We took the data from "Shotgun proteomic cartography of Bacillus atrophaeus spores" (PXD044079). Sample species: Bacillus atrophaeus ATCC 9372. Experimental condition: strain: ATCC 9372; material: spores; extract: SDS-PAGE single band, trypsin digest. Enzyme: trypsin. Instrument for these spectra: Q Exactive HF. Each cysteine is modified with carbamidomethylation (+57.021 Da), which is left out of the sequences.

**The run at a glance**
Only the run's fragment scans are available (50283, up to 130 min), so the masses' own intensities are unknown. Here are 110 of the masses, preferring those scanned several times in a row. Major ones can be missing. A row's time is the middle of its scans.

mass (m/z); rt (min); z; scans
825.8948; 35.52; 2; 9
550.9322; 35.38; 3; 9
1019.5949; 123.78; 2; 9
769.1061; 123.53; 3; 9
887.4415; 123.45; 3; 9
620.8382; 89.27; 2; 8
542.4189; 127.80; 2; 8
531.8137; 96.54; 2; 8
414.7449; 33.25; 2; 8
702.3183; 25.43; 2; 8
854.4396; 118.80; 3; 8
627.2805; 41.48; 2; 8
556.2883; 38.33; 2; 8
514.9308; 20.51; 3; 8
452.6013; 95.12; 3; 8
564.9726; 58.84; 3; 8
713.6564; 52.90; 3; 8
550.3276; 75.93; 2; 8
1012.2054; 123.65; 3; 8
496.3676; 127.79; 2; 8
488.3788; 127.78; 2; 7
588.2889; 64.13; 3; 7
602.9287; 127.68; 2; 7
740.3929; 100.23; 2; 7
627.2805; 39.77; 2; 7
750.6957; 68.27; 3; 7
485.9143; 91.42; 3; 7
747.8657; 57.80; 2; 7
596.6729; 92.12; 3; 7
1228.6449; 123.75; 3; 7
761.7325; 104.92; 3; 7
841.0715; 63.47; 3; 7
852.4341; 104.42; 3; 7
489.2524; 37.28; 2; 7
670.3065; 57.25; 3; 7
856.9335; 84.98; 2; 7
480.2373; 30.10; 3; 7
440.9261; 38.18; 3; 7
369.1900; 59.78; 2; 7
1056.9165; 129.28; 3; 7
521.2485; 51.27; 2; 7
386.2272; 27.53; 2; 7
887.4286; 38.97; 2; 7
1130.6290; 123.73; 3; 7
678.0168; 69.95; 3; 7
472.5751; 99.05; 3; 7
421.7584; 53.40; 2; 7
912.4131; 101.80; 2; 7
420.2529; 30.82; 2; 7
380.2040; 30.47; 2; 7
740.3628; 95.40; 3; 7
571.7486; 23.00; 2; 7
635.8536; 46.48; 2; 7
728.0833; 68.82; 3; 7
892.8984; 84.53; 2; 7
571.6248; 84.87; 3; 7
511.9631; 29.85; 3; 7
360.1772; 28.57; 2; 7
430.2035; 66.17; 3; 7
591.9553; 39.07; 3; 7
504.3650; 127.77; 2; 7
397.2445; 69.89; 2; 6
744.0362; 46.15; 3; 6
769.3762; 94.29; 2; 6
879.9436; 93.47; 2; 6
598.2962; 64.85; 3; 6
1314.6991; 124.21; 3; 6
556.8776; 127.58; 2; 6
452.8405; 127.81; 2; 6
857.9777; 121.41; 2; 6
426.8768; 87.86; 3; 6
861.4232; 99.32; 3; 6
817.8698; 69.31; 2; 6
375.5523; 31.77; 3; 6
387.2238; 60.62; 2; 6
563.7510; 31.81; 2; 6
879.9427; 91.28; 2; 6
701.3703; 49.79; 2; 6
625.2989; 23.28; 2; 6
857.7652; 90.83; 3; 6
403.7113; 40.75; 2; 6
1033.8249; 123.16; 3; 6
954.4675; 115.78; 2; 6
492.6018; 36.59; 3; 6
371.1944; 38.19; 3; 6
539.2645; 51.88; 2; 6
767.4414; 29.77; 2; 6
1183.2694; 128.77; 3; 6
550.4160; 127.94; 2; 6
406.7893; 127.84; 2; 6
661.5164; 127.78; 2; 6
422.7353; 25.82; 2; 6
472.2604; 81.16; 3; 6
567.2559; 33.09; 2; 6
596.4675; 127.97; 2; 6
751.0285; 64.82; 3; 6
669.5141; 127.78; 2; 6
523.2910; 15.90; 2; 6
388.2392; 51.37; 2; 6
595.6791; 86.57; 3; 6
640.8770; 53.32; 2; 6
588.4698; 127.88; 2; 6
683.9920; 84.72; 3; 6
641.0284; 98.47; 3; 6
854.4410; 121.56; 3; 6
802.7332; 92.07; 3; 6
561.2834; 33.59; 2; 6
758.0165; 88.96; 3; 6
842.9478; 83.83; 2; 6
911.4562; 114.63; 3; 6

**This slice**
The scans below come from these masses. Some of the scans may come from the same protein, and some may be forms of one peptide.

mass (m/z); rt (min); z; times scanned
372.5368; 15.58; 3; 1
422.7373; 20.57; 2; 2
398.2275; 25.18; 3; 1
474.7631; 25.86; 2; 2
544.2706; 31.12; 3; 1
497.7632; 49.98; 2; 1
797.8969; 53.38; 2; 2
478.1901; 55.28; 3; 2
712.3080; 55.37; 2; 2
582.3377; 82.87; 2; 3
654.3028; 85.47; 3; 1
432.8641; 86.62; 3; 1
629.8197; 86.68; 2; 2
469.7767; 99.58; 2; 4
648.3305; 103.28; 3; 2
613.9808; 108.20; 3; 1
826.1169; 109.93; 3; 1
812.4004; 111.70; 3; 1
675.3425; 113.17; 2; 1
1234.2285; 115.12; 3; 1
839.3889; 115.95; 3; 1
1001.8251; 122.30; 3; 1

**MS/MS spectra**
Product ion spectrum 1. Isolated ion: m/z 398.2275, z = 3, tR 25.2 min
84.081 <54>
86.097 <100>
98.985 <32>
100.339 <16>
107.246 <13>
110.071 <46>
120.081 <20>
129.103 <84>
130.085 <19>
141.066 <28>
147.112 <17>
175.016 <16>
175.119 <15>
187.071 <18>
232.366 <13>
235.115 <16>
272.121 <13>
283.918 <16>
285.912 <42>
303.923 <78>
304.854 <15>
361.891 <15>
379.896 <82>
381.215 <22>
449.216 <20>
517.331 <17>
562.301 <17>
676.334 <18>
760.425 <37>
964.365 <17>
Sequence: YRELNLKEK 80%
From: Oxidoreductase with thioredoxin domain (BATR1942_14325, A0ABN3ZE97), if the peptide is right
Peak labels:
84.081  imm K-NH3
86.097  imm L/I
129.103  y1-H2O
130.085  y1-NH3
147.112  y1
449.216  b3
517.331  y4
562.301  b4
676.334  b5

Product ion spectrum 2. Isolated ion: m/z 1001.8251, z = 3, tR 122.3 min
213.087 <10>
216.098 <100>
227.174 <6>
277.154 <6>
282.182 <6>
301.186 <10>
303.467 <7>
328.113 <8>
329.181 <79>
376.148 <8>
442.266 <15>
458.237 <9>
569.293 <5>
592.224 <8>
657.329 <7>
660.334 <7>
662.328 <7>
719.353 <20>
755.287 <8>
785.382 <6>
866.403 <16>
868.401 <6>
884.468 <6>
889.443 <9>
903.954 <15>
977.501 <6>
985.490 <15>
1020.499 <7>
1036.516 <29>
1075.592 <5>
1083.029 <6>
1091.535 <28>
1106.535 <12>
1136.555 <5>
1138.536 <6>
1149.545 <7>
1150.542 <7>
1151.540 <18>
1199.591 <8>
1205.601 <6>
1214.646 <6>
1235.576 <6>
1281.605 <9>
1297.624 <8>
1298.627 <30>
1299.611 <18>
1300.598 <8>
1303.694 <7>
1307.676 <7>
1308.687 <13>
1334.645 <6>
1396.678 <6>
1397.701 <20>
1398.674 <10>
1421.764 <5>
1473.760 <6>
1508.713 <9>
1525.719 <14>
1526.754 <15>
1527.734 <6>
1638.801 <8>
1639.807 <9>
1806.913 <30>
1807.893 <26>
Sequence: no peptide assigned

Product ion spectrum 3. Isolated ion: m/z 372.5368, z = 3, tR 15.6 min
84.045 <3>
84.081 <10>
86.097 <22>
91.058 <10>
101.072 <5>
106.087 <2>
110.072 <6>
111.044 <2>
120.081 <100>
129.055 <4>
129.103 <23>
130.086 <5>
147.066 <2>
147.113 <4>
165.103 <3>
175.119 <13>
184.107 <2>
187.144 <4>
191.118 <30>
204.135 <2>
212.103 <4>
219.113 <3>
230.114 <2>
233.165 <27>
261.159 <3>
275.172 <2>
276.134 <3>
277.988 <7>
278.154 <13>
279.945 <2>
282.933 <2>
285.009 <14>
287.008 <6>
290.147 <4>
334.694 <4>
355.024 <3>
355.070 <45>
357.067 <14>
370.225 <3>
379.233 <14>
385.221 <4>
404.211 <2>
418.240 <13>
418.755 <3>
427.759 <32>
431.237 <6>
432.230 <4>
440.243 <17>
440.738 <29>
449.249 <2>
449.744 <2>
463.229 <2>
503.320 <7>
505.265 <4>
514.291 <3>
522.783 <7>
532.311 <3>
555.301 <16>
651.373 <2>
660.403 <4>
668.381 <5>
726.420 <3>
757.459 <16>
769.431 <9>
Sequence: AFQTIHKDR 99%
From: Probable cytosol aminopeptidase (pepA, A0ABN3ZFQ5)
Peak labels:
84.045  imm Q-NH3
84.081  imm K-NH3
86.097  imm L/I
101.072  imm Q
110.072  imm H
120.081  imm F
175.119  y1
191.118  a2
212.103  int(QT-H2O)
219.113  b2
230.114  int(QT)
276.134  int(FQ)
278.154  y4(2+)
290.147  y2
334.694  y5(2+)
385.221  y6(2+)
418.240  y3
440.243  y7-H2O(2+)
440.738  y7-NH3(2+)
449.249  y7(2+)
522.783  y8(2+)
555.301  y4
668.381  y5
769.431  y6

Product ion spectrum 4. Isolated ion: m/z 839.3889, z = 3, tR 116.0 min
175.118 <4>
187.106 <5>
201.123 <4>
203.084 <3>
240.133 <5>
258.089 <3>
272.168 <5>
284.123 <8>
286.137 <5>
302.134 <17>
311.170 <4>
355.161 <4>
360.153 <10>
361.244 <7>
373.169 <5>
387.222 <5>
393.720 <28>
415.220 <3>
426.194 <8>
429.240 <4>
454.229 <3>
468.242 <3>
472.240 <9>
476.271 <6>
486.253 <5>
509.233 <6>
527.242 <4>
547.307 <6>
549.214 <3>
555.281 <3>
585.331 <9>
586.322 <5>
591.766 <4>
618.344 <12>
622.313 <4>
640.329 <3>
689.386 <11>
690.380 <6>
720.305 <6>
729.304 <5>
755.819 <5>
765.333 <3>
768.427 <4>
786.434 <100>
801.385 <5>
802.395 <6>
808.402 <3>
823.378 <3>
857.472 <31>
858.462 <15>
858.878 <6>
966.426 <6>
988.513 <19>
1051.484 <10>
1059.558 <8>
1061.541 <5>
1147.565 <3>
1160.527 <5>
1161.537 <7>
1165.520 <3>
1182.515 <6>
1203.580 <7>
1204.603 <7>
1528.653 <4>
Sequence: no reliable match

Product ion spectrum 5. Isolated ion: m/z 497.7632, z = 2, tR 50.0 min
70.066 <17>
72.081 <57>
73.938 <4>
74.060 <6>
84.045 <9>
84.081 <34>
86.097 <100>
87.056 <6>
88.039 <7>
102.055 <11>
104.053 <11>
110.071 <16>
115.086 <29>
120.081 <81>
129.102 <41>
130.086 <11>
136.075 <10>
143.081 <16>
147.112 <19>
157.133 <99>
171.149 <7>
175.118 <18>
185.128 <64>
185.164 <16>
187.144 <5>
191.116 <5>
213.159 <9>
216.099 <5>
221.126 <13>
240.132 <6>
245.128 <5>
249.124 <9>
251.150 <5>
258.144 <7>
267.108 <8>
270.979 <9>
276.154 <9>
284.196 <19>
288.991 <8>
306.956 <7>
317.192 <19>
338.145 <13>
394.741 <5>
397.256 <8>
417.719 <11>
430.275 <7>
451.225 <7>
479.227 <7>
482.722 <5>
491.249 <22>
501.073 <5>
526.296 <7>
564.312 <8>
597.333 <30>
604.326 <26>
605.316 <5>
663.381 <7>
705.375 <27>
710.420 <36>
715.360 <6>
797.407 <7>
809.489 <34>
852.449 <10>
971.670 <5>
Sequence: AAFTLSQEK 99%
From: Uncharacterized protein (BATR1942_18200, A0ABM5M3A1)
Peak labels:
74.060  imm T
84.045  imm E-H2O
84.081  imm K-NH3
86.097  imm L/I
102.055  imm E
115.086  a2
120.081  imm F
129.102  y1-H2O
130.086  y1-NH3
143.081  b2
147.112  y1
258.144  y2-H2O
276.154  y2
417.719  y7-H2O(2+)
491.249  y4
604.326  y5
705.375  y6
852.449  y7

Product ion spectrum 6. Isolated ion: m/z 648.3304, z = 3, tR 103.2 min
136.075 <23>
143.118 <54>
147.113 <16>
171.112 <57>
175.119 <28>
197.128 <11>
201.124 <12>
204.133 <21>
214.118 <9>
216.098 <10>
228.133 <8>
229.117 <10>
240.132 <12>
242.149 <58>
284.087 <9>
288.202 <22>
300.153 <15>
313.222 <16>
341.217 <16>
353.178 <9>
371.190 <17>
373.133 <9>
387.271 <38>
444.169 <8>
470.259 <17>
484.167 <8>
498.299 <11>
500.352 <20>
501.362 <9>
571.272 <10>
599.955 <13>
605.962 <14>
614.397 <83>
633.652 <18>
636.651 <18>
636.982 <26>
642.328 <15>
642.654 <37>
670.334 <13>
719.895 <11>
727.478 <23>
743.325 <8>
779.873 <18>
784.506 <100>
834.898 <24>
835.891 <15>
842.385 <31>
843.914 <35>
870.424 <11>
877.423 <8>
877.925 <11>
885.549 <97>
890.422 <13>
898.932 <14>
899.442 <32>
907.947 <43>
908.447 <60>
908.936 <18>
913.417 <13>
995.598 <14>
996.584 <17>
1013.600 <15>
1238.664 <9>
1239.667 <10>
Sequence: no reliable match

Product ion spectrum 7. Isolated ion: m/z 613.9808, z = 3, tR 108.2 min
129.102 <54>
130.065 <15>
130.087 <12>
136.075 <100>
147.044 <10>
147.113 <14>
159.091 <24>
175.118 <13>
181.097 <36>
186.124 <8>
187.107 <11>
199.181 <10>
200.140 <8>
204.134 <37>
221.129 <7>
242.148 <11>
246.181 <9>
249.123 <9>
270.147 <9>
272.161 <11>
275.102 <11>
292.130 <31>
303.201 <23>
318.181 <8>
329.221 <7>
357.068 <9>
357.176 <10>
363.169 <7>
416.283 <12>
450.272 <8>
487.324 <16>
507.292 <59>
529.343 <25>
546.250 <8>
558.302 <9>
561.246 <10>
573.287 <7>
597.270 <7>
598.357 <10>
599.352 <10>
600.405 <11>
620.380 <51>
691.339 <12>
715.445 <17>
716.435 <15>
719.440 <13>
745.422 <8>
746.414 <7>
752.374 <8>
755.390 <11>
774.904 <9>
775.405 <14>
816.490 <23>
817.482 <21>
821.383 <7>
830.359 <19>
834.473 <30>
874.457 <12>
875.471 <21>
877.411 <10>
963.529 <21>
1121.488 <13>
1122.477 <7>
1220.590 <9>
Sequence: YQAKEAWEDVIGFVGK 99%
From: Probable cytosol aminopeptidase (pepA, A0ABN3ZFQ5)
Peak labels:
129.102  y1-H2O
130.087  y1-NH3
136.075  imm Y
147.113  y1
159.091  imm W
186.124  y2-H2O
187.107  y2-NH3
200.140  int(AK)
204.134  y2
275.102  b2-NH3
292.130  b2
303.201  y3
318.181  int(IGF)
363.169  b3
450.272  y4
507.292  y5
561.246  b9(2+)
620.380  y6
691.339  b6
719.440  y7
774.904  y14(2+)
775.405  y14(2+)+i
834.473  y8
877.411  b7
963.529  y9
1121.488  b9

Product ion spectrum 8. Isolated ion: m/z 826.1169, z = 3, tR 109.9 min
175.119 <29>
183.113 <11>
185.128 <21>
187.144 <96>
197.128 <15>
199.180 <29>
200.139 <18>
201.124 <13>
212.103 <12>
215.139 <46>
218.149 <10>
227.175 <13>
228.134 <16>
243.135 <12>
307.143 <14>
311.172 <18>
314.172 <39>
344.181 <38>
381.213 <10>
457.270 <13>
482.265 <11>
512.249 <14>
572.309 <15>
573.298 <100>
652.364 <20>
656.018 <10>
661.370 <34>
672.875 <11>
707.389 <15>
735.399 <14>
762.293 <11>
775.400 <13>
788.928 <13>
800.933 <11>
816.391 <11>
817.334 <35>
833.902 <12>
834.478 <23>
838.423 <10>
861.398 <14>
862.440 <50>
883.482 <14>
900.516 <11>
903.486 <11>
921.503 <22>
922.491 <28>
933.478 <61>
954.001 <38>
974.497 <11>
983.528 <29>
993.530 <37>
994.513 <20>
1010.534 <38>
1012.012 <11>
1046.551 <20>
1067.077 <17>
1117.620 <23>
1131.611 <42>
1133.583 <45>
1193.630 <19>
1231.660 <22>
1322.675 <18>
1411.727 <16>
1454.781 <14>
Sequence: TIEILNTDAEGRLVLADGITYAK 90%
From: Probable cytosol aminopeptidase (pepA, A0ABN3ZFQ5)
Peak labels:
187.144  a2
197.128  b2-H2O
200.139  y2-H2O
201.124  y2-NH3
215.139  b2
218.149  y2
344.181  b3
381.213  y3
457.270  b4
482.265  y4
652.364  y6
788.928  y15(2+)
838.423  y8
954.001  y18(2+)
1010.534  y19(2+)
1067.077  y20(2+)
1131.611  y21(2+)

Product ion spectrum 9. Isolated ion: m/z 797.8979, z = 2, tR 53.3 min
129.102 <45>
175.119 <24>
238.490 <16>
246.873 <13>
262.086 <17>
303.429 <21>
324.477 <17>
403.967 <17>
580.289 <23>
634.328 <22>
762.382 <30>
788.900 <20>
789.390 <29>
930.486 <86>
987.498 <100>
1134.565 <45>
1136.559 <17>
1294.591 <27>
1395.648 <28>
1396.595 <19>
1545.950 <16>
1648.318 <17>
Sequence: KATCFGPAGATGVMAR 99%
From: Probable cytosol aminopeptidase (pepA, A0ABN3ZFQ5)
Peak labels:
175.119  y1
262.086  int(TC)
634.328  y6
762.382  y8
788.900  prec-H2O(2+)
789.390  prec-NH3(2+)
930.486  y10
987.498  y11
1134.565  y12
1294.591  y13
1395.648  y14

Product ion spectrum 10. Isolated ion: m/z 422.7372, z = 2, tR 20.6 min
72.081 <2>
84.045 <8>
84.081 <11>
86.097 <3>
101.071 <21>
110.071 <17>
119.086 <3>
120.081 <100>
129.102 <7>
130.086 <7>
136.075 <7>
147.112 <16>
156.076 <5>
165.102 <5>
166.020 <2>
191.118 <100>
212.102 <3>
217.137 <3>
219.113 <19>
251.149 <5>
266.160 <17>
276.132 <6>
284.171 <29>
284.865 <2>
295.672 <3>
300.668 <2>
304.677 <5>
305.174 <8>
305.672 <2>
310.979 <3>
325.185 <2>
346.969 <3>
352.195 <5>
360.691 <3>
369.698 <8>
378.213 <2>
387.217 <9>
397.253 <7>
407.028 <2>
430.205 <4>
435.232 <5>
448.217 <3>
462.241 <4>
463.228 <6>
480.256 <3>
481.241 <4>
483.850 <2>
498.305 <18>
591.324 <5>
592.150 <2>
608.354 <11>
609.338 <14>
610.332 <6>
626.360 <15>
Against scan 3, the neutral mass is about 271.13 Da lighter. Recurring here: that scan's b2. Shifted by that mass, divided by the ion's charge: scan 3's y3 to 147.112 (y1 here), y4 to 284.171 (y2 here), y5 to 397.253 (y3 here), y6 to 498.305 (y4 here), y8(2+) to 387.217 (y6(2+) here).
Sequence: AFQTIHK 99%
From: Probable cytosol aminopeptidase (pepA, A0ABN3ZFQ5)
Peak labels:
84.045  imm Q-NH3
84.081  imm K-NH3
86.097  imm L/I
101.071  imm Q
110.071  imm H
120.081  imm F
129.102  y1-H2O
130.086  y1-NH3
147.112  y1
191.118  a2
219.113  b2
251.149  int(IH)
266.160  y2-H2O
276.132  int(FQ)
284.171  y2
304.677  y5-H2O(2+)
305.174  y5-NH3(2+)
352.195  int(TIH)
378.213  y6-H2O(2+)
387.217  y6(2+)
397.253  y3
430.205  b4-H2O
448.217  b4
480.256  int(QTIH)
498.305  y4
608.354  y5-H2O
609.338  y5-NH3
626.360  y5

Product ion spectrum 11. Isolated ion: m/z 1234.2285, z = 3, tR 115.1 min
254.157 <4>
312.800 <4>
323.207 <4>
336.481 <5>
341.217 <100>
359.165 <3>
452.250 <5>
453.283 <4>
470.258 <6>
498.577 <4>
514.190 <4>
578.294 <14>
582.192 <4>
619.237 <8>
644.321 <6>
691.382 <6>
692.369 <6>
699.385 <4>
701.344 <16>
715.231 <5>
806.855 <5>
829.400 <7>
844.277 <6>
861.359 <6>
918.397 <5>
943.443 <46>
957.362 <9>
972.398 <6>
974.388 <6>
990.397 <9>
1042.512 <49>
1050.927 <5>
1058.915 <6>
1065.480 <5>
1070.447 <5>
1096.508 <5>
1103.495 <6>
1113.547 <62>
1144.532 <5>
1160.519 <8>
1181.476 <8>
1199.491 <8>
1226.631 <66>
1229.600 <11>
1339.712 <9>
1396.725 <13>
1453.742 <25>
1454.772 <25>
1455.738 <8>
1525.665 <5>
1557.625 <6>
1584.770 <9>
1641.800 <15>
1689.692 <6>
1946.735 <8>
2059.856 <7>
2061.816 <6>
Sequence: YDFECEILEKDDMEELGMGGILAVNQGSSEPPK 99%
From: Probable cytosol aminopeptidase (pepA, A0ABN3ZFQ5)
Peak labels:
323.207  y3-H2O
341.217  y3
452.250  y4-H2O
470.258  y4
644.321  y6
701.344  y7
715.231  b5
829.400  y8
844.277  b6
943.443  y9
957.362  b7
1042.512  y10
1070.447  b8
1096.508  y11-NH3
1113.547  y11
1181.476  b20(2+)
1199.491  b9
1226.631  y12
1339.712  y13
1396.725  y14
1453.742  y15
1557.625  b12
1641.800  y17
1946.735  b15
2059.856  b16

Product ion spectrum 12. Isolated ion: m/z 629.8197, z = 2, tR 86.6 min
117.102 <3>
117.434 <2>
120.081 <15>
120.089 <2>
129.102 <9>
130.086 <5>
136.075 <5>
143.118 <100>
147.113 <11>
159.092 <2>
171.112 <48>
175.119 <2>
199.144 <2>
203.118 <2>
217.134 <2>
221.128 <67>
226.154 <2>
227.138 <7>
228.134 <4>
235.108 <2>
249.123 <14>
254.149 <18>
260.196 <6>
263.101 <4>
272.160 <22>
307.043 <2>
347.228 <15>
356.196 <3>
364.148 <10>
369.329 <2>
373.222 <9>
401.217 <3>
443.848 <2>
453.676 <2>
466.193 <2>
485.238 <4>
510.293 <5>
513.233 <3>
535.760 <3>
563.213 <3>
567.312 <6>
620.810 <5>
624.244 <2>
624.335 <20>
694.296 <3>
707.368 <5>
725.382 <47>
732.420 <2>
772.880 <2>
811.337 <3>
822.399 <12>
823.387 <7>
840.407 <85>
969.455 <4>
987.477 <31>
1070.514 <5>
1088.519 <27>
Sequence: GITFDTGGYSIK 99%
From: Probable cytosol aminopeptidase (pepA, A0ABN3ZFQ5)
Peak labels:
120.081  imm F
129.102  y1-H2O
130.086  y1-NH3
136.075  imm Y
143.118  a2
147.113  y1
171.112  b2
221.128  int(TF-CO)
235.108  int(FD-CO)
249.123  int(TF)
254.149  b3-H2O
260.196  y2
263.101  int(FD)
272.160  b3
347.228  y3
364.148  int(TFD)
401.217  b4-H2O
485.238  y9-H2O(2+)
510.293  y4
535.760  y10-H2O(2+)
567.312  y5
620.810  prec-H2O(2+)
624.335  y6
707.368  y7-H2O
725.382  y7
822.399  y8-H2O
823.387  y8-NH3
840.407  y8
987.477  y9
1070.514  y10-H2O
1088.519  y10

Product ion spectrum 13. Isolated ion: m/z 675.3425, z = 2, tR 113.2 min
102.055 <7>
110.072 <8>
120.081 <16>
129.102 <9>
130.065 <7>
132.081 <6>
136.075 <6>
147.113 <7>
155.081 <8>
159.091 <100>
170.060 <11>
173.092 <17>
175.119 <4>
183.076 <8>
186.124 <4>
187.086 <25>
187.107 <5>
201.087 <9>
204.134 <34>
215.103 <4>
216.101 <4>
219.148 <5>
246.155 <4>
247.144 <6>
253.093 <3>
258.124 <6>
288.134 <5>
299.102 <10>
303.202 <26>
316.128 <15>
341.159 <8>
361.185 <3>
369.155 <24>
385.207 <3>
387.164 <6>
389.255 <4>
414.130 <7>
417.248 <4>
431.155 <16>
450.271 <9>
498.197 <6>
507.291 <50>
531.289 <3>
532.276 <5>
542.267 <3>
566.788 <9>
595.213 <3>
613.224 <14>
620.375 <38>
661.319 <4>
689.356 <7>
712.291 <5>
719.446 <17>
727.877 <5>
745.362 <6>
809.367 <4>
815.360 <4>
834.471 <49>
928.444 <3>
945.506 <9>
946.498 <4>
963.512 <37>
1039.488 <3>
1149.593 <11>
Against scan 7, the neutral mass is about 490.25 Da lighter. The peaks in common include that scan's y2, y3, y4, y5, y6, y7, y8 and y9. Moved by the same mass: scan 7's b6 to 201.087 (b2 here), b7 to 387.164 (b3 here).
Sequence: EAWEDVIGFVGK 99%
From: Probable cytosol aminopeptidase (pepA, A0ABN3ZFQ5)
Peak labels:
102.055  a1
120.081  imm F
129.102  y1-H2O
147.113  y1
159.091  imm W
173.092  a2
183.076  b2-H2O
186.124  y2-H2O
187.107  y2-NH3
201.087  b2
204.134  y2
215.103  int(DV)
219.148  int(FV-CO)
247.144  int(FV)
258.124  int(AW)
288.134  int(WE-CO)
303.202  y3
316.128  int(WE)
361.185  int(GFVG)
369.155  b3-H2O
385.207  int(DVIG)
387.164  b3
417.248  int(VIGF)
431.155  int(WED)
450.271  y4
498.197  b4-H2O
507.291  y5
566.788  y10-NH3(2+)
613.224  b5-H2O
620.375  y6
712.291  b6-H2O
719.446  y7
834.471  y8
945.506  y9-H2O
963.512  y9
1149.593  y10

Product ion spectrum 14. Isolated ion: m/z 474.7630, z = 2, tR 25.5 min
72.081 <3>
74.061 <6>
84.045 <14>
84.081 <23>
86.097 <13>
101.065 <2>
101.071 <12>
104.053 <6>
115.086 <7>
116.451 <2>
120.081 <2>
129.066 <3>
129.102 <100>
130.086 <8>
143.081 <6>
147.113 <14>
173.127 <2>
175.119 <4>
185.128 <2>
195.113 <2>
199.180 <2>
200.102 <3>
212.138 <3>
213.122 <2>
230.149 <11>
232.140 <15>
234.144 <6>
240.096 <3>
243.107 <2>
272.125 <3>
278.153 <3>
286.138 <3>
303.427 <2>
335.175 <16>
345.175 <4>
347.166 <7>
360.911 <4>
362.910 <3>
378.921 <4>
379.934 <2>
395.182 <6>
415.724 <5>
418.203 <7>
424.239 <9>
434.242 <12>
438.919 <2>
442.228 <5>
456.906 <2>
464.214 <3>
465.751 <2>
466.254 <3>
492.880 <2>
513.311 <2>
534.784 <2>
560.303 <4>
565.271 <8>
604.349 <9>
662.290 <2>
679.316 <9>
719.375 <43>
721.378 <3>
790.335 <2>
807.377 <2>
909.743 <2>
Sequence: TKDGIVGMK 99%
From: Probable cytosol aminopeptidase (pepA, A0ABN3ZFQ5)
Peak labels:
72.081  imm V
74.061  a1
84.081  imm K-NH3
86.097  imm L/I
104.053  imm M
129.102  y1-H2O
130.086  y1-NH3
147.113  y1
212.138  b2-H2O
213.122  b2-NH3
230.149  b2
278.153  y2
286.138  int(DGI)
335.175  y3
345.175  b3
415.724  y8-NH3(2+)
424.239  y8(2+)
434.242  y4
466.254  prec-NH3(2+)
604.349  y6
719.375  y7
Probable second peptide in the scan: AAQNFADGR/2 at m/z 475.23, with b2 143.081, y1 175.119, y2 232.140, y3 347.166, y4 418.203, y5 565.271, y6 679.316, y7 807.377

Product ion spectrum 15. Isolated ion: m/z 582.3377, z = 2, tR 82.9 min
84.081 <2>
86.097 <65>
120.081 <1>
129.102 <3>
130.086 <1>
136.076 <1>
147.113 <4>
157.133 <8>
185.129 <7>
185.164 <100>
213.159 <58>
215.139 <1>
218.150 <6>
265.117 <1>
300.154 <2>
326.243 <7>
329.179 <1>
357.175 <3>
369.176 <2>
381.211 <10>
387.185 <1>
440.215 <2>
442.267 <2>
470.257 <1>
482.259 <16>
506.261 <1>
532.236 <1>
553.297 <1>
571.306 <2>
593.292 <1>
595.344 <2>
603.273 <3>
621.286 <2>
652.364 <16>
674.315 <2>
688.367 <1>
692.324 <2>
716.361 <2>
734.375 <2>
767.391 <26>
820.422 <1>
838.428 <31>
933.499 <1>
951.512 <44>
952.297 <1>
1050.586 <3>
Relative to scan 8, this peptide measures about 1312.67 Da lighter. Recurring here: that scan's y2, y3, y4, y6 and y8.
Sequence: LVLADGITYAK 99%
From: Probable cytosol aminopeptidase (pepA, A0ABN3ZFQ5)
Peak labels:
84.081  imm K-NH3
86.097  imm L/I
129.102  y1-H2O
130.086  y1-NH3
136.076  imm Y
147.113  y1
157.133  int(LA-CO)
185.129  int(LA)
185.164  a2
213.159  b2
215.139  int(IT)
218.150  y2
265.117  int(TY)
300.154  int(LAD)
326.243  b3
357.175  int(LADG)
381.211  y3
387.185  int(DGIT)
482.259  y4
595.344  y5
652.364  y6
767.391  y7
820.422  y8-H2O
838.428  y8
933.499  y9-H2O
951.512  y9
1050.586  y10

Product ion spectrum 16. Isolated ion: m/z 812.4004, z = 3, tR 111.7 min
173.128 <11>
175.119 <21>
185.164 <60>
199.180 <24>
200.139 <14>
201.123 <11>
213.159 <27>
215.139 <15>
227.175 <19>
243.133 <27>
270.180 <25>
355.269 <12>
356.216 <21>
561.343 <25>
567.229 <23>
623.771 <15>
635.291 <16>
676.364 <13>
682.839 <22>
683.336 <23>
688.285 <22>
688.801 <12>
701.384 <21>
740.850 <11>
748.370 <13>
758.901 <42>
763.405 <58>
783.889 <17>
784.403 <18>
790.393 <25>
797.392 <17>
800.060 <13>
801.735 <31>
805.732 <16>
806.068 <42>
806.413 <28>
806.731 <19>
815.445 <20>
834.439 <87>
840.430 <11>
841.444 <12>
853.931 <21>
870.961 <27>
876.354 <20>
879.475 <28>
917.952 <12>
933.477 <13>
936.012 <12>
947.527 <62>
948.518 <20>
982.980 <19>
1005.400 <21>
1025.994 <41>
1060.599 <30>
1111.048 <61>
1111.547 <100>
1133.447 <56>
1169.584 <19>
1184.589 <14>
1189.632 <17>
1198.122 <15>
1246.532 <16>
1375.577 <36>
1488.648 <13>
Sequence: LYHMSEDEQLELLASDGMLLK 99%
From: Oxidoreductase with thioredoxin domain (BATR1942_14325, A0ABN3ZE97)
Peak labels:
355.269  y3-H2O
356.216  int(LEL)
561.343  y5
567.229  b9(2+)
623.771  b10(2+)
676.364  y6
688.285  b11(2+)
763.405  y7
806.731  prec-NH3(3+)
834.439  y8
876.354  b7
947.527  y9
1005.400  b8
1060.599  y10
1133.447  b9
1189.632  y11
1246.532  b10
1375.577  b11
1488.648  b12

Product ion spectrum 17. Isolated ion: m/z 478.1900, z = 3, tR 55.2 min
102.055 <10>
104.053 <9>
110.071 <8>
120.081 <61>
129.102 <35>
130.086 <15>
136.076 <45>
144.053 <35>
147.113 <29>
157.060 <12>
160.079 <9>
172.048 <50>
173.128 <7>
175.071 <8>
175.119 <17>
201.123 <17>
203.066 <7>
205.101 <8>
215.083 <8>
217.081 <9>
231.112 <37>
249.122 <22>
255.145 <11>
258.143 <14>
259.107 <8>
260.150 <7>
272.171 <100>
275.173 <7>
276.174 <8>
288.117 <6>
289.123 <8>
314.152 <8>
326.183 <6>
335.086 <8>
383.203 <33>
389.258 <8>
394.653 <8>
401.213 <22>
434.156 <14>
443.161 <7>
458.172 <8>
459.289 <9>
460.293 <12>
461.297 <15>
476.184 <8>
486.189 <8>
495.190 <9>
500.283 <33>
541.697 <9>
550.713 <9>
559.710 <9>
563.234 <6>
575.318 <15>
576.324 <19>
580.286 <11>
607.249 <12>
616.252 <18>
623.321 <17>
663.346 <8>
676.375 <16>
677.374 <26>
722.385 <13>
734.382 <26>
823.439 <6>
Sequence: none found

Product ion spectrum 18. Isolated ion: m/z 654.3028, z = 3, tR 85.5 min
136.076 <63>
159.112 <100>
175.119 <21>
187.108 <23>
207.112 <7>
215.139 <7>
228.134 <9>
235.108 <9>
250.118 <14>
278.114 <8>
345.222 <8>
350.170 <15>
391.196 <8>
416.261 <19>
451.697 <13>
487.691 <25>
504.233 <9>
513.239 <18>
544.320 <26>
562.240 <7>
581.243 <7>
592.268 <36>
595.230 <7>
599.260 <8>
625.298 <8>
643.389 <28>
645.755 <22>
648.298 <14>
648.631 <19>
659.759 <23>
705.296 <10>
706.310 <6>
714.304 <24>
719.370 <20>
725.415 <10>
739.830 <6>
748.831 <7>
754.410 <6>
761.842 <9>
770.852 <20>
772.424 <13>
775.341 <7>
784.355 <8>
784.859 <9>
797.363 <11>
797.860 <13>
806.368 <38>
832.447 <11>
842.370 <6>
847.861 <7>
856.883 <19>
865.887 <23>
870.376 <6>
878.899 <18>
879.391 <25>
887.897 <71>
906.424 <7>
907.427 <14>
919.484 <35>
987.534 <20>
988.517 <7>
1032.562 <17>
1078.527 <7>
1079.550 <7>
Sequence: SVYALTEGDSQEVQAGLR plus a calcium ion in place of two protons (+37.947 Da), site not determined 90%
From: Probable cytosol aminopeptidase (pepA, A0ABN3ZFQ5)
Peak labels:
136.076  imm Y
159.112  a2
175.119  y1
187.108  b2
207.112  int(YA-CO)
215.139  int(LT)
228.134  int(VQ)
235.108  int(YA)
345.222  y3
350.170  b3
416.261  y4
544.320  y5
562.240  y10-NH3(2+)
592.268  y16(3+)
599.260  y11(2+)
643.389  y6
648.298  prec-H2O(3+)
648.631  prec-NH3(3+)
705.296  y13-H2O(2+)
714.304  y13(2+)
754.410  y7-H2O
761.842  y14-H2O(2+)
770.852  y14(2+)
772.424  y7
797.363  y15-H2O(2+)
797.860  y15-NH3(2+)
806.368  y15(2+)
878.899  y16-H2O(2+)
879.391  y16-NH3(2+)
887.897  y16(2+)
987.534  y9

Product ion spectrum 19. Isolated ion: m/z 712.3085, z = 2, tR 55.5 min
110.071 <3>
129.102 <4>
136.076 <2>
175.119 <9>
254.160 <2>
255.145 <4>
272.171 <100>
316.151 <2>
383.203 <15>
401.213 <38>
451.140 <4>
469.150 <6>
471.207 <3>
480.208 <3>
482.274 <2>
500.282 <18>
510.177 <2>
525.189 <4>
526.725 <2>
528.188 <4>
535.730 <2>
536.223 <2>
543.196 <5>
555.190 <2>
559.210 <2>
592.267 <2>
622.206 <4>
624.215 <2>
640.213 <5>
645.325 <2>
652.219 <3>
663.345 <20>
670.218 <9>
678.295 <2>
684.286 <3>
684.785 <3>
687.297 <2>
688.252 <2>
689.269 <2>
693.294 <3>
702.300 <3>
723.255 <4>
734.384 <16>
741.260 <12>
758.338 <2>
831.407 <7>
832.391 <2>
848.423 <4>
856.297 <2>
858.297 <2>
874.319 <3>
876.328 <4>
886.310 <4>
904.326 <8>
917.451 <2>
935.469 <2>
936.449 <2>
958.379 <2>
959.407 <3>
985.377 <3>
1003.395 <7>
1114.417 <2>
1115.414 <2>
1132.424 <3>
Sequence: unidentified

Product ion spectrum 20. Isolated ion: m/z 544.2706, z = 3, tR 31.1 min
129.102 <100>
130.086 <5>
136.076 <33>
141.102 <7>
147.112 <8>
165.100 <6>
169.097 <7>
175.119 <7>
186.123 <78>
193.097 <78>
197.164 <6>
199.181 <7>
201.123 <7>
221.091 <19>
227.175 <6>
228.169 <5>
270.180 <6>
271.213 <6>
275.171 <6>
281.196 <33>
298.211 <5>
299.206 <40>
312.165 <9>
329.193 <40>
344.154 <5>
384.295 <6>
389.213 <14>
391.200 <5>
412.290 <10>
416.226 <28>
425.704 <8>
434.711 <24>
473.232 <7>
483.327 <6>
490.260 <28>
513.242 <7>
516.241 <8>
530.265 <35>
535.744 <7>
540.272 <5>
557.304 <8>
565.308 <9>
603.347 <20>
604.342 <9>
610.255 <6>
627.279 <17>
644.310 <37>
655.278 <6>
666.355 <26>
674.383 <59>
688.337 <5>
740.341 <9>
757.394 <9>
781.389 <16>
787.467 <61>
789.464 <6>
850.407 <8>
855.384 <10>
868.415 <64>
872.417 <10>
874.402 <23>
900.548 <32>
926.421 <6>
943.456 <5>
Sequence: VKNSQMADLNNSPGR 99%
From: Probable cytosol aminopeptidase (pepA, A0ABN3ZFQ5)
Peak labels:
165.100  y3(2+)
175.119  y1
228.169  b2
312.165  y3-NH3
329.193  y3
416.226  y4
513.242  y5-NH3
530.265  y5
540.272  b5-NH3
557.304  b5
627.279  y6-NH3
644.310  y6
688.337  b6
757.394  y7
855.384  y8-NH3
872.417  y8
874.402  b8
926.421  y9-NH3
943.456  y9

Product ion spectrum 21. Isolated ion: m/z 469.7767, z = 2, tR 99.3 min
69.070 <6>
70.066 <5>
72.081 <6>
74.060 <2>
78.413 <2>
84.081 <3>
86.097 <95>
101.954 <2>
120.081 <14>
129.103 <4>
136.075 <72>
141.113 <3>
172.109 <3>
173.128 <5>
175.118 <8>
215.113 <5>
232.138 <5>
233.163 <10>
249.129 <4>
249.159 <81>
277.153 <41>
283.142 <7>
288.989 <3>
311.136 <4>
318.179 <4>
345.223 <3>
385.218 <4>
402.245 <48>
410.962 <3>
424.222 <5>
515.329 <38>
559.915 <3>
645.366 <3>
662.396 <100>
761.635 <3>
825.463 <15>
Sequence: IYFIGLGR 99%
From: Probable cytosol aminopeptidase (pepA, A0ABN3ZFQ5)
Peak labels:
86.097  imm L/I
120.081  imm F
136.075  imm Y
175.118  y1
215.113  y2-NH3
232.138  y2
249.159  a2
277.153  b2
283.142  int(YF-CO)
311.136  int(YF)
318.179  int(FIG)
345.223  y3
385.218  y4-NH3
402.245  y4
424.222  b3
515.329  y5
645.366  y6-NH3
662.396  y6
825.463  y7

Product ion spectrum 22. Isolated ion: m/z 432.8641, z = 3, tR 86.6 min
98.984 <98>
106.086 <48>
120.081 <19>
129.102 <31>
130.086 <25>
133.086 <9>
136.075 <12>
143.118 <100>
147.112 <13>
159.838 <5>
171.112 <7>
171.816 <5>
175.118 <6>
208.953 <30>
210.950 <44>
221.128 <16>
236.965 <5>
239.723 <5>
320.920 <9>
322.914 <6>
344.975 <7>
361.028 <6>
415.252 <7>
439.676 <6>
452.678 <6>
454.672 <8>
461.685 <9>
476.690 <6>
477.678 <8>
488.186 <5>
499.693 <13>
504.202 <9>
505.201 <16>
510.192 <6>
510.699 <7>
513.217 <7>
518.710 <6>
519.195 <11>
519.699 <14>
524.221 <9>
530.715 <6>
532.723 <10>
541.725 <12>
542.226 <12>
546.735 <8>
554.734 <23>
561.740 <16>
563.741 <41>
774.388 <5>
Sequence: GITFDTGGYSIK with a calcium ion in place of two protons (+37.947 Da); the site is not settled 40%
From: Probable cytosol aminopeptidase (pepA, A0ABN3ZFQ5), if the peptide is right
Peak labels:
120.081  imm F
129.102  y1-H2O
130.086  y1-NH3
136.075  imm Y
143.118  a2
147.112  y1
171.112  b2
439.676  y8(2+)
504.202  y9-H2O(2+)
513.217  y9(2+)
554.734  y10-H2O(2+)
563.741  y10(2+)

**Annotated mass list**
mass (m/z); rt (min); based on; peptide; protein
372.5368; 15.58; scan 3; AFQTIHKDR; pepA
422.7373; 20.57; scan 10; AFQTIHK; pepA
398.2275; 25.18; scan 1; YRELNLKEK (uncertain); Oxidoreductase with thioredoxin domain (A0ABN3ZE97), if the peptide is right
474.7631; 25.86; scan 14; TKDGIVGMK; pepA
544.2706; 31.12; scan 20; VKNSQMADLNNSPGR; pepA
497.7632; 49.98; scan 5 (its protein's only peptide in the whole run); AAFTLSQEK; Uncharacterized protein (A0ABM5M3A1) (rests on one peptide)
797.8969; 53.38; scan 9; KATCFGPAGATGVMAR; pepA
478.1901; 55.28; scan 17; unassigned; -
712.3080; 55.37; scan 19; unassigned; -
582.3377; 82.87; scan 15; LVLADGITYAK; pepA
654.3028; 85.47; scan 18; SVYALTEGDSQEVQAGLR with a calcium ion in place of two protons (+37.947 Da) (unlocalised); pepA
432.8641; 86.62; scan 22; GITFDTGGYSIK plus a calcium ion in place of two protons (+37.947 Da), site not determined (only a guess); pepA, if the peptide is right
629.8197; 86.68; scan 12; GITFDTGGYSIK; pepA
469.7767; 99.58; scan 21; IYFIGLGR; pepA
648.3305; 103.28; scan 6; unassigned; -
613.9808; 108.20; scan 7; YQAKEAWEDVIGFVGK; pepA
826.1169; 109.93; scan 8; TIEILNTDAEGRLVLADGITYAK; pepA
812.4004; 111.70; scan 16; LYHMSEDEQLELLASDGMLLK; Oxidoreductase with thioredoxin domain (A0ABN3ZE97)
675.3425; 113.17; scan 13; EAWEDVIGFVGK; pepA
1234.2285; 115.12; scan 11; YDFECEILEKDDMEELGMGGILAVNQGSSEPPK; pepA
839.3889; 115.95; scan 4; unassigned; -
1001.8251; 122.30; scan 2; unassigned; -

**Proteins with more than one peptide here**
- Scans 3, 7, 8, 9, 10, 11, 12, 13, 14, 15, 18, 20 and 21: 13 peptides of Probable cytosol aminopeptidase (pepA, A0ABN3ZFQ5). These scans cover residues 69-76, 92-100, 152-169, 208-240, 246-282, 336-358, 421-435 and 468-483 of its 499 residues. Scan 22 may belong here too.